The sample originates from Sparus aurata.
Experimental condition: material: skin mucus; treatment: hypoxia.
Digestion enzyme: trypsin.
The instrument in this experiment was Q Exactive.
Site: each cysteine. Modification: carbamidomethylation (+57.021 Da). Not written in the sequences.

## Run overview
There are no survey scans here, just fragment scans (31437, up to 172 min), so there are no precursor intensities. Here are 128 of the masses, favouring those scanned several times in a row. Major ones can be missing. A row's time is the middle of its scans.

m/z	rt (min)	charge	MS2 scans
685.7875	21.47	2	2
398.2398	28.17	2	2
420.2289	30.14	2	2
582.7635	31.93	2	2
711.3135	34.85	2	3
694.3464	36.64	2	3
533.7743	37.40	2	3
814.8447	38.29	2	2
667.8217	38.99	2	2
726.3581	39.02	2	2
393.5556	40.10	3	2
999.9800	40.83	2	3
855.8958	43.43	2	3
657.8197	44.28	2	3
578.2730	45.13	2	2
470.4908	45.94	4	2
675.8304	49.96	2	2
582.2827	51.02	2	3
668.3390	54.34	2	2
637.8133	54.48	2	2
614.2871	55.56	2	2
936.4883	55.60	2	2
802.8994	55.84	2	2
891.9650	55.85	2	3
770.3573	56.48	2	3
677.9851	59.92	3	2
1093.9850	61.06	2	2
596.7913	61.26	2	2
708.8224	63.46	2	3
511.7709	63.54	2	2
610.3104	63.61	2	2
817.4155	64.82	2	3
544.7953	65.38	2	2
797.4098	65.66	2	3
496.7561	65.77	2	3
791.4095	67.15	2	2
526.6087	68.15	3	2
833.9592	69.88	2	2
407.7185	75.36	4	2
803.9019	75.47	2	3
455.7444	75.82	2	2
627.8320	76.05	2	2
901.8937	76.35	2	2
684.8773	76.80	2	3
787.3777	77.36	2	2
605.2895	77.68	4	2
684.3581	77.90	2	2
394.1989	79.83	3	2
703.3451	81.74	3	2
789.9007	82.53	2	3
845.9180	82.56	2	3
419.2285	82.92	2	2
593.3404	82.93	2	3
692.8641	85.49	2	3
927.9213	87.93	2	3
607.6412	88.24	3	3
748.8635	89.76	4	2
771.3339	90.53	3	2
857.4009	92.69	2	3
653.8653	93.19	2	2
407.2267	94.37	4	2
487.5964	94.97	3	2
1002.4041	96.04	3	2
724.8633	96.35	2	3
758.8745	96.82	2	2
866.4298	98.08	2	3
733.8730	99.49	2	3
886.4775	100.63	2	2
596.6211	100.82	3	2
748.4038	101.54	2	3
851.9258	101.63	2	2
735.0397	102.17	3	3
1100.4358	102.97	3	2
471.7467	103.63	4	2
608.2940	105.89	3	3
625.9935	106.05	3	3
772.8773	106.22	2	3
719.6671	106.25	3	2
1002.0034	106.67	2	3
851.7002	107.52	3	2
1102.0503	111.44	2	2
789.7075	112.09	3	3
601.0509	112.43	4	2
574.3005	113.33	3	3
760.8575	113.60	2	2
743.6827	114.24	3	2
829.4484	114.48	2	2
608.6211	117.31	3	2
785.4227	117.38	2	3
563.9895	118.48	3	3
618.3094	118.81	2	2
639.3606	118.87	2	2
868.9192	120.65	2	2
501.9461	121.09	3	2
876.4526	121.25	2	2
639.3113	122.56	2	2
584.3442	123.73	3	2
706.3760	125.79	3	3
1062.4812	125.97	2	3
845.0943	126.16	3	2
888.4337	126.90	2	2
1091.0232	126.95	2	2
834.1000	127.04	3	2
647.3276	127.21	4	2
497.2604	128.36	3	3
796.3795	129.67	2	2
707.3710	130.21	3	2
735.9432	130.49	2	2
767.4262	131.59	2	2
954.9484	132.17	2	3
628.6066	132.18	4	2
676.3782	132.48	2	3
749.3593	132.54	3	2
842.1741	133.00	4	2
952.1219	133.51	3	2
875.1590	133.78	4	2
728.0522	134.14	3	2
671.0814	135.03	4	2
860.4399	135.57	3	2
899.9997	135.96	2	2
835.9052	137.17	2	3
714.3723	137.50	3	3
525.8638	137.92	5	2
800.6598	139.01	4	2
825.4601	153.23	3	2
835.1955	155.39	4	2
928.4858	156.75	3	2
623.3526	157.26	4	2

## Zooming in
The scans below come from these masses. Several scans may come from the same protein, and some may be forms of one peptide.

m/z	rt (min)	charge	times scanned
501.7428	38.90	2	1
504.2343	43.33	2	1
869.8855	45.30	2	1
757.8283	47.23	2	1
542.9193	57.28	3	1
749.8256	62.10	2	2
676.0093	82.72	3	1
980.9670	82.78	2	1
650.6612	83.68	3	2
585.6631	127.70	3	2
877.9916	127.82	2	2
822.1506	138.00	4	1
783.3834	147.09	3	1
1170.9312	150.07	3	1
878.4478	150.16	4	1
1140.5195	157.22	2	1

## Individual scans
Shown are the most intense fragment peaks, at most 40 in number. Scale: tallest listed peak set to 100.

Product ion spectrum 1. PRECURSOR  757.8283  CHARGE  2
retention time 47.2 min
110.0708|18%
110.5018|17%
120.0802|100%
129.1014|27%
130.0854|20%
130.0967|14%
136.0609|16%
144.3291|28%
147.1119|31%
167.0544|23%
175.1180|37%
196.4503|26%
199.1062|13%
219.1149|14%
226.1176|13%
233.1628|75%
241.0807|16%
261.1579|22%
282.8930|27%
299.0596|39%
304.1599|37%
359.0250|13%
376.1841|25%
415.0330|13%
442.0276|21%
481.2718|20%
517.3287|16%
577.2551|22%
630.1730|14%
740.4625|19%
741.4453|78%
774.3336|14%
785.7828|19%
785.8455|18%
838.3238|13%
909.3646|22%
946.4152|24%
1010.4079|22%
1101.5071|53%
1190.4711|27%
Call: FLDETANM[Oxidation]SADER (0.99)
From: Ubiquitin carboxyl-terminal hydrolase (UCHL1, A0A671YXK2)
Ion assignments:
- 120.0802: imm(F)
- 175.1180: y1
- 233.1628: a2
- 261.1579: b2
- 304.1599: y2
- 376.1841: b3
- 577.2551: y5
- 774.3336: b7-NH3
- 838.3238: y7
- 909.3646: y8
- 946.4152: y9-CH4SO
- 1010.4079: y9

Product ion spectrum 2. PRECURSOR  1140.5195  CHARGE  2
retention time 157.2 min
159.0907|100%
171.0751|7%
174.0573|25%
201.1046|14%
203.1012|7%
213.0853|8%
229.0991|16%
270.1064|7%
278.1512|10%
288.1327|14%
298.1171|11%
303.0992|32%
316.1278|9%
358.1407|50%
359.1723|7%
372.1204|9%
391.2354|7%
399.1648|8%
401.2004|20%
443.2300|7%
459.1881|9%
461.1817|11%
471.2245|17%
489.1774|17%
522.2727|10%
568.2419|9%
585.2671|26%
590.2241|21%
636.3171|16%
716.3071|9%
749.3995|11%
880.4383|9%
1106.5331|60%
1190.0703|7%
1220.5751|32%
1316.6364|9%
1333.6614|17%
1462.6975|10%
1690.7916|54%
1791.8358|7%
Call: [Acetyl]-MEWTPMEINPEMLNMLMK (0.99)
From: Ubiquitin carboxyl-terminal hydrolase (UCHL1, A0A671YXK2)
Ion assignments:
- 159.0907: imm(W)
- 174.0573: b1
- 201.1046: internal-PM-CO
- 229.0991: internal-PM
- 278.1512: y2
- 288.1327: internal-WT
- 298.1171: internal-EW-H2O
- 303.0992: b2
- 316.1278: internal-EW
- 358.1407: internal-PME
- 359.1723: internal-MLN
- 391.2354: y3
- 459.1881: internal-TPME
- 461.1817: a3
- 471.2245: internal-PMEI
- 489.1774: b3
- 522.2727: y4
- 585.2671: internal-PMEIN
- 590.2241: b4
- 636.3171: y5
- 716.3071: internal-PEMLNM
- 749.3995: y6
- 880.4383: y7
- 1106.5331: y9
- 1220.5751: y10
- 1316.6364: y11-NH3
- 1333.6614: y11
- 1462.6975: y12
- 1690.7916: y14
- 1791.8358: y15

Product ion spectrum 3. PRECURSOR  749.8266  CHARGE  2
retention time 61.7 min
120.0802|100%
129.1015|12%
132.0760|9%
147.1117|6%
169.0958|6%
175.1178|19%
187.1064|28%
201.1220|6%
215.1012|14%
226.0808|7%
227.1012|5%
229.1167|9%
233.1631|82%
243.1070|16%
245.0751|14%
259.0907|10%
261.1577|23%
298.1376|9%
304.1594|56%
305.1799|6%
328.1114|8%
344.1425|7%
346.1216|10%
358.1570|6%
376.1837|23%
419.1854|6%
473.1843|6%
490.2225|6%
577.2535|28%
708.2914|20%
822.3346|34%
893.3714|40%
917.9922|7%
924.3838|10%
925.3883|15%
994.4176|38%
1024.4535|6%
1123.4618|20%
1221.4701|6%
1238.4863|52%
Relative to scan 1, the neutral mass is about 16.00 Da lighter. Shared peaks include that scan's b2, b3, y1, y2 and y5. Moved by the same mass: that scan's y7 to 822.3346, y8 to 893.3714, y9 to 994.4176.
Call: FLDETANMSADER (0.99)
From: Ubiquitin carboxyl-terminal hydrolase (UCHL1, A0A671YXK2)
Ion assignments:
- 120.0802: imm(F)
- 175.1178: y1
- 201.1220: internal-LD-CO
- 229.1167: internal-LD
- 233.1631: a2
- 245.0751: internal-DE
- 261.1577: b2
- 304.1594: y2
- 328.1114: internal-DET-H2O
- 346.1216: internal-DET
- 358.1570: internal-LDE
- 376.1837: b3
- 419.1854: y3
- 490.2225: y4
- 577.2535: y5
- 708.2914: y6
- 822.3346: y7
- 893.3714: y8
- 994.4176: y9
- 1123.4618: y10
- 1221.4701: y11-NH3
- 1238.4863: y11

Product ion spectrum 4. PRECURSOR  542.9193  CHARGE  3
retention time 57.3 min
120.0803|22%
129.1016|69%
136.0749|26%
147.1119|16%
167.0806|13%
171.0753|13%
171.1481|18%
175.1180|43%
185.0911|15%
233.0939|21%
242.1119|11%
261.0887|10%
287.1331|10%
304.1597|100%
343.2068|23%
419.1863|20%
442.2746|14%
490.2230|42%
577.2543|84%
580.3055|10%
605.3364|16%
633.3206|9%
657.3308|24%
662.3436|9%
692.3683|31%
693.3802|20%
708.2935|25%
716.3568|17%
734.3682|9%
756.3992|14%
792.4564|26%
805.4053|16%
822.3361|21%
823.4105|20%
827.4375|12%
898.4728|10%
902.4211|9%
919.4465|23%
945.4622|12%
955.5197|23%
Relative to scan 3, the neutral mass is about 128.10 Da heavier. The peaks in common include scan 3's y1, y2, y3, y4, y5, y6 and y7.
Call: KFLDETANMSADER (0.99)
From: Ubiquitin carboxyl-terminal hydrolase (UCHL1, A0A671YXK2)
Ion assignments:
- 120.0803: imm(F)
- 175.1180: y1
- 287.1331: y2-NH3
- 304.1597: y2
- 419.1863: y3
- 490.2230: y4
- 577.2543: y5
- 633.3206: b5
- 708.2935: y6
- 716.3568: b6-H2O
- 734.3682: b6
- 805.4053: b7
- 822.3361: y7
- 902.4211: b8-NH3
- 919.4465: b8

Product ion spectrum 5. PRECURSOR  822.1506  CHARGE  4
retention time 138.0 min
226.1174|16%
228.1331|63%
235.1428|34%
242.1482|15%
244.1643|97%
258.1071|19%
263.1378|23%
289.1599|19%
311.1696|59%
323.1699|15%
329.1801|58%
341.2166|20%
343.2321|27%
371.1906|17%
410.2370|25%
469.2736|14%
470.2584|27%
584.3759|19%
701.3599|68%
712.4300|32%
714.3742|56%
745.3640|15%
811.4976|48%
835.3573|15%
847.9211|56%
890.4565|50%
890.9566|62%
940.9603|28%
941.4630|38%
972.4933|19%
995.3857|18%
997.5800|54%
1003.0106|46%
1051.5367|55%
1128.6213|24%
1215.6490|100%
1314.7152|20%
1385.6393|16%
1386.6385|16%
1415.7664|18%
Call: YNTHCDMIALLCKPENELNAAIPSANPTK (0.60)
From: Programmed cell death 6-interacting protein (pdcd6ip, A0A671U1Q6), if the peptide is right
Ion assignments:
- 714.3742: y7
Probable co-eluting peptide: LNTVSMWVQLQVPK, 2+, precursor 821.95. Ions: b2 228.1331, y2 244.1643, b3 329.1801, y3 343.2321, y5 584.3759, y6 712.4300, y8 997.5800, y9 1128.6213, y10 1215.6490, y11 1314.7152, y12 1415.7664

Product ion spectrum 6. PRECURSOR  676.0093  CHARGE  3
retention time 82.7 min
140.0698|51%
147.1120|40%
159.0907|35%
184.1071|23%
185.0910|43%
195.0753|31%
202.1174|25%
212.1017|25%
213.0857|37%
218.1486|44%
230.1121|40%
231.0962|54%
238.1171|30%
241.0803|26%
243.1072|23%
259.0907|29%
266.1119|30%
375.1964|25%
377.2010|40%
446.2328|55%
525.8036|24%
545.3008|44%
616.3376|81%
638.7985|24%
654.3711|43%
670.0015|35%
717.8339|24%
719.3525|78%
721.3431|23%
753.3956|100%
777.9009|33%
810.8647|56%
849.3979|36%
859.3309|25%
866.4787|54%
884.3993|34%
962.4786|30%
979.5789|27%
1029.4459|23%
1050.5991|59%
Call: QTAGNSCGTVALLHAVANNK (0.99)
From: Ubiquitin carboxyl-terminal hydrolase (UCHL1, A0A671YXK2)
Ion assignments:
- 147.1120: y1
- 202.1174: a2
- 212.1017: b2-H2O
- 213.0857: b2-NH3
- 230.1121: b2
- 243.1072: internal-AGN
- 375.1964: y3
- 377.2010: y7 2+
- 446.2328: y4
- 525.8036: y10 2+
- 545.3008: y5
- 616.3376: y6
- 654.3711: y13 2+
- 670.0015: precursor-H2O 3+
- 753.3956: y7
- 777.9009: y15 2+
- 859.3309: b9-H2O
- 866.4787: y8
- 1050.5991: y10

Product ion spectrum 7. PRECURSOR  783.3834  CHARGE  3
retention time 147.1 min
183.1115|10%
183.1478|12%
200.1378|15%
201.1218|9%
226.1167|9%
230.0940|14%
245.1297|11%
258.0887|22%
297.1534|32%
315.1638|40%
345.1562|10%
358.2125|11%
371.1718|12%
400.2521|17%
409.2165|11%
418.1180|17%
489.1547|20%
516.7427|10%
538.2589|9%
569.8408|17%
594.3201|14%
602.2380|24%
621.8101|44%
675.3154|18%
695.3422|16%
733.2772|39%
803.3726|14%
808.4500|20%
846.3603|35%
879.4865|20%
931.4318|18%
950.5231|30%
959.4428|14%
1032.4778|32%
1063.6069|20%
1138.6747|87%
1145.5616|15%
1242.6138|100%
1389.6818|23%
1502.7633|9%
Call: PCCALMLLFPLTQQHESFR (0.99)
From: Ubiquitin carboxyl-terminal hydrolase (UCHL1, A0A671YXK2)
Ion assignments:
- 230.0940: a2
- 245.1297: internal-LM
- 258.0887: b2
- 345.1562: internal-CAL
- 358.2125: internal-LML
- 409.2165: y3
- 418.1180: b3
- 489.1547: b4
- 516.7427: y8 2+
- 538.2589: y4
- 602.2380: b5
- 621.8101: y10 2+
- 675.3154: y5
- 695.3422: y11 2+
- 733.2772: b6
- 803.3726: y6
- 846.3603: b7
- 931.4318: y7
- 959.4428: b8
- 1032.4778: y8
- 1145.5616: y9
- 1242.6138: y10
- 1389.6818: y11
- 1502.7633: y12

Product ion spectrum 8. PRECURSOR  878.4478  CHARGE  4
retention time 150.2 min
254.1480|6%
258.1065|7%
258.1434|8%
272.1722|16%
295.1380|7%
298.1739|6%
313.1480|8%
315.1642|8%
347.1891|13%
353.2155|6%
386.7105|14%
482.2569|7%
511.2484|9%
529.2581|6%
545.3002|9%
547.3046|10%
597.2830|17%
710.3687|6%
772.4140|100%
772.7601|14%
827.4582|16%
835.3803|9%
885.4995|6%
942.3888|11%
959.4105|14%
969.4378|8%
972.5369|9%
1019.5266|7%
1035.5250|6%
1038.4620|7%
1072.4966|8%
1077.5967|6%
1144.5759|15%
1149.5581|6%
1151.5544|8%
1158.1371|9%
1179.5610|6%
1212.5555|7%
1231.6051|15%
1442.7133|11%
Call: EATNLCNGVLASLNLPAALEDLSGDSIPQSIAEK (0.90)
From: Programmed cell death 6-interacting protein (pdcd6ip, A0A671U1Q6)
Ion assignments:
- 258.1434: y2-H2O
- 295.1380: internal-PQS-H2O
- 298.1739: internal-SIP
- 313.1480: internal-PQS
- 315.1642: internal-SLN
- 347.1891: y3
- 353.2155: internal-LPAA
- 386.7105: y7 2+
- 482.2569: internal-PAALE
- 511.2484: b5-H2O
- 529.2581: b5
- 547.3046: y5
- 597.2830: internal-PAALED
- 772.4140: y7
- 885.4995: y8
- 942.3888: b9-NH3
- 959.4105: b9
- 972.5369: y9
- 1072.4966: b10
- 1144.5759: y11
- 1212.5555: b12-H2O
- 1231.6051: y12

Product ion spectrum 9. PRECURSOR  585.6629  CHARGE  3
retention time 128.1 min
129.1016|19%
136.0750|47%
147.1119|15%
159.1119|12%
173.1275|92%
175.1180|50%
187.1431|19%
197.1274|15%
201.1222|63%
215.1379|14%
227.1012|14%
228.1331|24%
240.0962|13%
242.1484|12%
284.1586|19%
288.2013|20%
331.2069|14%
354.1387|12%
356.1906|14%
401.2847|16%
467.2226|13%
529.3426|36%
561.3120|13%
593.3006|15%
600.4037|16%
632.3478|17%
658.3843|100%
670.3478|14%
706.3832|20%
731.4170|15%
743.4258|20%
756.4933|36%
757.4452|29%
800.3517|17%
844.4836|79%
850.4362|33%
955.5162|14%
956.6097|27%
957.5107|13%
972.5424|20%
Call: SIVQQGGLQSVEQLIR (0.99)
From: Programmed cell death 6-interacting protein (pdcd6ip, A0A671U1Q6)
Ion assignments:
- 173.1275: a2
- 175.1180: y1
- 201.1222: b2
- 228.1331: internal-VQ
- 242.1484: internal-LQ
- 288.2013: y2
- 356.1906: internal-VQQ
- 401.2847: y3
- 529.3426: y4
- 658.3843: y5
- 670.3478: b7
- 757.4452: y6
- 844.4836: y7
- 955.5162: y8-NH3
- 972.5424: y8

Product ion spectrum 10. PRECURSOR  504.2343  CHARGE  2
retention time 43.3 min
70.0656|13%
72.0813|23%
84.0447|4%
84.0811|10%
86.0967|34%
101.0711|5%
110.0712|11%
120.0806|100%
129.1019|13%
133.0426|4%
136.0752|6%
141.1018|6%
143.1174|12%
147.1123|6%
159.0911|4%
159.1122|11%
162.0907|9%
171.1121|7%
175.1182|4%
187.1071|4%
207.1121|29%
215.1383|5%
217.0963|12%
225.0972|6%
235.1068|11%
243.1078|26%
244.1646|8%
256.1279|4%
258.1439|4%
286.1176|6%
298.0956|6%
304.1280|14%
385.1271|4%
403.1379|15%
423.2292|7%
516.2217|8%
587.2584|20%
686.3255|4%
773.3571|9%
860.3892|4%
Call: FSSVALCHS (0.99)
From: Ubiquitin carboxyl-terminal hydrolase (UCHL1, A0A671YXK2)
Ion assignments:
- 72.0813: imm(V)
- 86.0967: imm(L/I)
- 110.0712: imm(H)
- 120.0806: imm(F)
- 133.0426: imm(C(cam))
- 143.1174: internal-VA-CO
- 159.1122: internal-SV-CO
- 171.1121: internal-VA
- 187.1071: internal-SV
- 207.1121: a2
- 217.0963: b2-H2O
- 225.0972: y2-H2O
- 235.1068: b2
- 243.1078: y2
- 258.1439: internal-SVA
- 298.0956: internal-CH
- 304.1280: b3-H2O
- 385.1271: y3-H2O
- 403.1379: y3
- 516.2217: y4
- 587.2584: y5
- 686.3255: y6
- 773.3571: y7
- 860.3892: y8

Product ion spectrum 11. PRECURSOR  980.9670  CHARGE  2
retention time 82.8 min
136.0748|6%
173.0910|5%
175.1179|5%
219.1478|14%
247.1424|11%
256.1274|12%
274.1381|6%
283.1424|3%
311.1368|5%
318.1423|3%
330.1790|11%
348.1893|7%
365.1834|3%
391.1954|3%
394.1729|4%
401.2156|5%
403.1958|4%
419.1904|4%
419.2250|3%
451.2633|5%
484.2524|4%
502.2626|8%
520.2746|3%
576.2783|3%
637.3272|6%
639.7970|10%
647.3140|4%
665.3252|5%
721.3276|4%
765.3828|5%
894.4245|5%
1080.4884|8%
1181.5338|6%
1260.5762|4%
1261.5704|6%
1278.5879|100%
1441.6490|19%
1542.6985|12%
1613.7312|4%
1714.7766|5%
Call: FVTATYPTGEEQGEYIR (0.99)
From: Programmed cell death 6-interacting protein (pdcd6ip, A0A671U1Q6)
Ion assignments:
- 136.0748: imm(Y)
- 173.0910: internal-TA
- 175.1179: y1
- 219.1478: a2
- 247.1424: b2
- 256.1274: internal-PTG
- 274.1381: internal-TAT
- 330.1790: b3-H2O
- 348.1893: b3
- 401.2156: b4-H2O
- 419.1904: internal-YPTG
- 419.2250: b4
- 451.2633: y3
- 502.2626: b5-H2O
- 520.2746: b5
- 637.3272: y5
- 639.7970: y11 2+
- 665.3252: b6-H2O
- 721.3276: y12 2+
- 765.3828: y6
- 894.4245: y7
- 1080.4884: y9
- 1181.5338: y10
- 1260.5762: y11-H2O
- 1261.5704: y11-NH3
- 1278.5879: y11
- 1441.6490: y12
- 1542.6985: y13
- 1613.7312: y14
- 1714.7766: y15

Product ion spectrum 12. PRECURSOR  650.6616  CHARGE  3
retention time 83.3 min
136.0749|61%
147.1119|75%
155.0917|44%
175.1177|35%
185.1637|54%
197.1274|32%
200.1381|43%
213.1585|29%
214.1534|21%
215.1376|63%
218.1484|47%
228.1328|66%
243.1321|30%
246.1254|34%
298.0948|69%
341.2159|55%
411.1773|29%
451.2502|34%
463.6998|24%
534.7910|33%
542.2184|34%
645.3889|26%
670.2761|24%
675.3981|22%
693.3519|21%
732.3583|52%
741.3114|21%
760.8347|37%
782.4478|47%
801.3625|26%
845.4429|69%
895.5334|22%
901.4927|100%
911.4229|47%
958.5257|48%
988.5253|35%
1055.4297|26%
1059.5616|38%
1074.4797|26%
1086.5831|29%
Call: HCIMQANAELHQSVLAK (0.99)
From: Programmed cell death 6-interacting protein (pdcd6ip, A0A671U1Q6)
Ion assignments:
- 147.1119: y1
- 200.1381: y2-H2O
- 218.1484: y2
- 298.0948: b2
- 411.1773: b3
- 463.6998: b8 2+
- 542.2184: b4
- 645.3889: y6
- 670.2761: b5
- 741.3114: b6
- 760.8347: b13 2+
- 782.4478: y7
- 801.3625: b14-H2O 2+
- 895.5334: y8
- 1055.4297: b9
Probable co-eluting peptide: ELASPEALSSLGK, 2+, precursor 651.35. Ions: b2 243.1321, y7 675.3981, y9 901.4927, y10 988.5253, y11 1059.5616

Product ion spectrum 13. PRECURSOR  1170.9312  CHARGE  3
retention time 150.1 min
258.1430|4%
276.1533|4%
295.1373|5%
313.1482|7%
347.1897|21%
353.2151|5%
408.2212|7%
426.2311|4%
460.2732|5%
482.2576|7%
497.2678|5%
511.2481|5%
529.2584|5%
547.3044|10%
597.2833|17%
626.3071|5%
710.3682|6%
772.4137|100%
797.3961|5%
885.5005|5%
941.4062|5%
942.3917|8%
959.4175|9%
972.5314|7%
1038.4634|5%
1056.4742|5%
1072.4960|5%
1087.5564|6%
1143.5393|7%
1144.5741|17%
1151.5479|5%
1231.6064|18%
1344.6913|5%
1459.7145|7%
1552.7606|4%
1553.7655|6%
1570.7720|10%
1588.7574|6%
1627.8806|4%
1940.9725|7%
Same neutral mass as scan 8, at another charge and at about the same time. Recurring here: scan 8's b10, y3, y5, y7, y8, y9, y11 and y12.
Call: EATNLCNGVLASLNLPAALEDLSGDSIPQSIAEK (0.99)
From: Programmed cell death 6-interacting protein (pdcd6ip, A0A671U1Q6)
Ion assignments:
- 258.1430: y2-H2O
- 276.1533: y2
- 295.1373: internal-PQS-H2O
- 313.1482: internal-PQS
- 347.1897: y3
- 353.2151: internal-LPAA
- 426.2311: internal-SIPQ
- 460.2732: y4
- 482.2576: internal-PAALE
- 497.2678: internal-PQSIA
- 511.2481: b5-H2O
- 529.2584: b5
- 547.3044: y5
- 597.2833: internal-PAALED
- 626.3071: internal-PQSIAE
- 772.4137: y7
- 885.5005: y8
- 941.4062: b9-H2O
- 942.3917: b9-NH3
- 959.4175: b9
- 972.5314: y9
- 1072.4960: b10
- 1087.5564: y10
- 1143.5393: b11
- 1144.5741: y11
- 1231.6064: y12
- 1344.6913: y13
- 1459.7145: y14
- 1552.7606: b15-H2O
- 1553.7655: b15-H2O iso1
- 1570.7720: b15
- 1588.7574: y15
- 1940.9725: y19

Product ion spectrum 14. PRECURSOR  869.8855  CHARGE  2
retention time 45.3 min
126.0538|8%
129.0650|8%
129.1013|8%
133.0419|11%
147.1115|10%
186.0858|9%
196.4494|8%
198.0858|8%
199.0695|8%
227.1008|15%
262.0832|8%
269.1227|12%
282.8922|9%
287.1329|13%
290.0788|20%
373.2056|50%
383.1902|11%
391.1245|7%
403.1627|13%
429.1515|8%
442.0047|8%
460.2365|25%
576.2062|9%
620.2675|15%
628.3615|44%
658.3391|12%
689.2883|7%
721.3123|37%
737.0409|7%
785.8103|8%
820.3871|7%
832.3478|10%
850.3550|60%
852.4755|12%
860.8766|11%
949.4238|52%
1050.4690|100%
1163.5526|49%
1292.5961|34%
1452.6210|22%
Call: AGGTCELTVETCSPEK (0.99)
From: CD59 glycoprotein-like (ly97.3, A0A671XKD6)
Ion assignments:
- 129.0650: b2
- 129.1013: y1-H2O
- 133.0419: imm(C(cam))
- 147.1115: y1
- 186.0858: b3
- 227.1008: internal-PE
- 262.0832: internal-TC
- 269.1227: b4-H2O
- 287.1329: b4
- 290.0788: internal-CE
- 373.2056: y3
- 391.1245: internal-TCE
- 403.1627: internal-CEL
- 429.1515: b5-H2O
- 460.2365: y4
- 576.2062: b6
- 620.2675: y5
- 689.2883: b7
- 721.3123: y6
- 832.3478: y7-H2O
- 850.3550: y7
- 860.8766: precursor-H2O 2+
- 949.4238: y8
- 1050.4690: y9
- 1163.5526: y10
- 1292.5961: y11
- 1452.6210: y12

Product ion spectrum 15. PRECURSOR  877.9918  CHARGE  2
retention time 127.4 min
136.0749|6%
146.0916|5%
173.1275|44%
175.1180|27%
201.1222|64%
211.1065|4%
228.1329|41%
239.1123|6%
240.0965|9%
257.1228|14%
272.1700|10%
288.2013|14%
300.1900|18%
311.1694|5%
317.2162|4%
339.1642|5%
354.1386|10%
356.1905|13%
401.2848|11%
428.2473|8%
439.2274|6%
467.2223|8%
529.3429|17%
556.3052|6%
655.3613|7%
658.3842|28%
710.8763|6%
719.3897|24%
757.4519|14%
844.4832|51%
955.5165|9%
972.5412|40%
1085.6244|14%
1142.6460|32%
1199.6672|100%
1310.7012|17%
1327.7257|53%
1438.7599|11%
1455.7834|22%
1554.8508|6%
The same neutral mass as scan 9, at another charge. The peaks in common include that scan's y1, y2, y3, y4, y5, y6, y7 and y8.
Call: SIVQQGGLQSVEQLIR (0.99)
From: Programmed cell death 6-interacting protein (pdcd6ip, A0A671U1Q6)
Ion assignments:
- 173.1275: a2
- 175.1180: y1
- 201.1222: b2
- 228.1329: internal-VQ
- 257.1228: internal-QQ
- 288.2013: y2
- 300.1900: b3
- 356.1905: internal-VQQ
- 401.2848: y3
- 428.2473: b4
- 529.3429: y4
- 556.3052: b5
- 655.3613: y12-H2O 2+
- 658.3842: y5
- 719.3897: y13-H2O 2+
- 757.4519: y6
- 844.4832: y7
- 955.5165: y8-NH3
- 972.5412: y8
- 1085.6244: y9
- 1142.6460: y10
- 1199.6672: y11
- 1310.7012: y12-NH3
- 1327.7257: y12
- 1438.7599: y13-NH3
- 1455.7834: y13
- 1554.8508: y14

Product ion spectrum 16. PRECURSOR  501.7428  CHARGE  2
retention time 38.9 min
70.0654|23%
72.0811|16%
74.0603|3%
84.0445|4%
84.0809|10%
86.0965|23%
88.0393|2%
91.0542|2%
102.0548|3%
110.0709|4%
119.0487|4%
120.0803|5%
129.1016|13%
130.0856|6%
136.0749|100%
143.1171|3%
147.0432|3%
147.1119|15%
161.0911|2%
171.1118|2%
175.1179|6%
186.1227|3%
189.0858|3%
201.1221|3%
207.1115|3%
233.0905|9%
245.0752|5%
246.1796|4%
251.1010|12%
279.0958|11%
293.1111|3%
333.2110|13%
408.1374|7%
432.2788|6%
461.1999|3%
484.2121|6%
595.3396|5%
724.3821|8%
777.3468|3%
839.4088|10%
Call: YDEYVSVK (0.99)
From: Programmed cell death 6-interacting protein (pdcd6ip, A0A671U1Q6)
Ion assignments:
- 72.0811: imm(V)
- 84.0445: imm(E-H2O)
- 84.0809: imm(K-NH3)
- 88.0393: imm(D)
- 102.0548: imm(E)
- 129.1016: y1-H2O
- 130.0856: y1-NH3
- 136.0749: imm(Y)
- 147.1119: y1
- 245.0752: internal-DE
- 246.1796: y2
- 251.1010: a2
- 279.0958: b2
- 293.1111: internal-EY
- 333.2110: y3
- 408.1374: b3
- 432.2788: y4
- 595.3396: y5
- 724.3821: y6
- 839.4088: y7

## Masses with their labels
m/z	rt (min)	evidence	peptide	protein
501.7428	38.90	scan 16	YDEYVSVK	pdcd6ip
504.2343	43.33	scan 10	FSSVALCHS	UCHL1
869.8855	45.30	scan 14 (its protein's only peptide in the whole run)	AGGTCELTVETCSPEK	ly97.3 (rests on one peptide)
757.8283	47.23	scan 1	FLDETANM[Oxidation]SADER	UCHL1
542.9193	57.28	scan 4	KFLDETANMSADER	UCHL1
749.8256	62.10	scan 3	FLDETANMSADER	UCHL1
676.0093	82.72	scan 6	QTAGNSCGTVALLHAVANNK	UCHL1
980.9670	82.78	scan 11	FVTATYPTGEEQGEYIR	pdcd6ip
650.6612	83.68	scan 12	HCIMQANAELHQSVLAK	pdcd6ip
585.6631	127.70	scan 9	SIVQQGGLQSVEQLIR	pdcd6ip
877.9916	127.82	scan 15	SIVQQGGLQSVEQLIR	pdcd6ip
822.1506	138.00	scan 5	YNTHCDMIALLCKPENELNAAIPSANPTK (uncertain)	pdcd6ip, if the peptide is right
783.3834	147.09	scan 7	PCCALMLLFPLTQQHESFR	UCHL1
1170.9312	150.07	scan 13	EATNLCNGVLASLNLPAALEDLSGDSIPQSIAEK	pdcd6ip
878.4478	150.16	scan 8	EATNLCNGVLASLNLPAALEDLSGDSIPQSIAEK	pdcd6ip
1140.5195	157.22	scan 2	[Acetyl]-MEWTPMEINPEMLNMLMK	UCHL1

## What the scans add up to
- Scans 1, 2, 3, 4, 6, 7 and 10: 6 peptides of Ubiquitin carboxyl-terminal hydrolase (UCHL1, A0A671YXK2). These scans cover residues 1-18, 45-63, 81-100, 113-126 and 212-220 of its 220 residues.
- Scans 8, 9, 11, 12, 13, 15 and 16: 5 peptides of Programmed cell death 6-interacting protein (pdcd6ip, A0A671U1Q6). These scans cover residues 24-40, 248-264, 290-297, 386-419 and 422-437 of its 935 residues. Scan 5 may belong here too.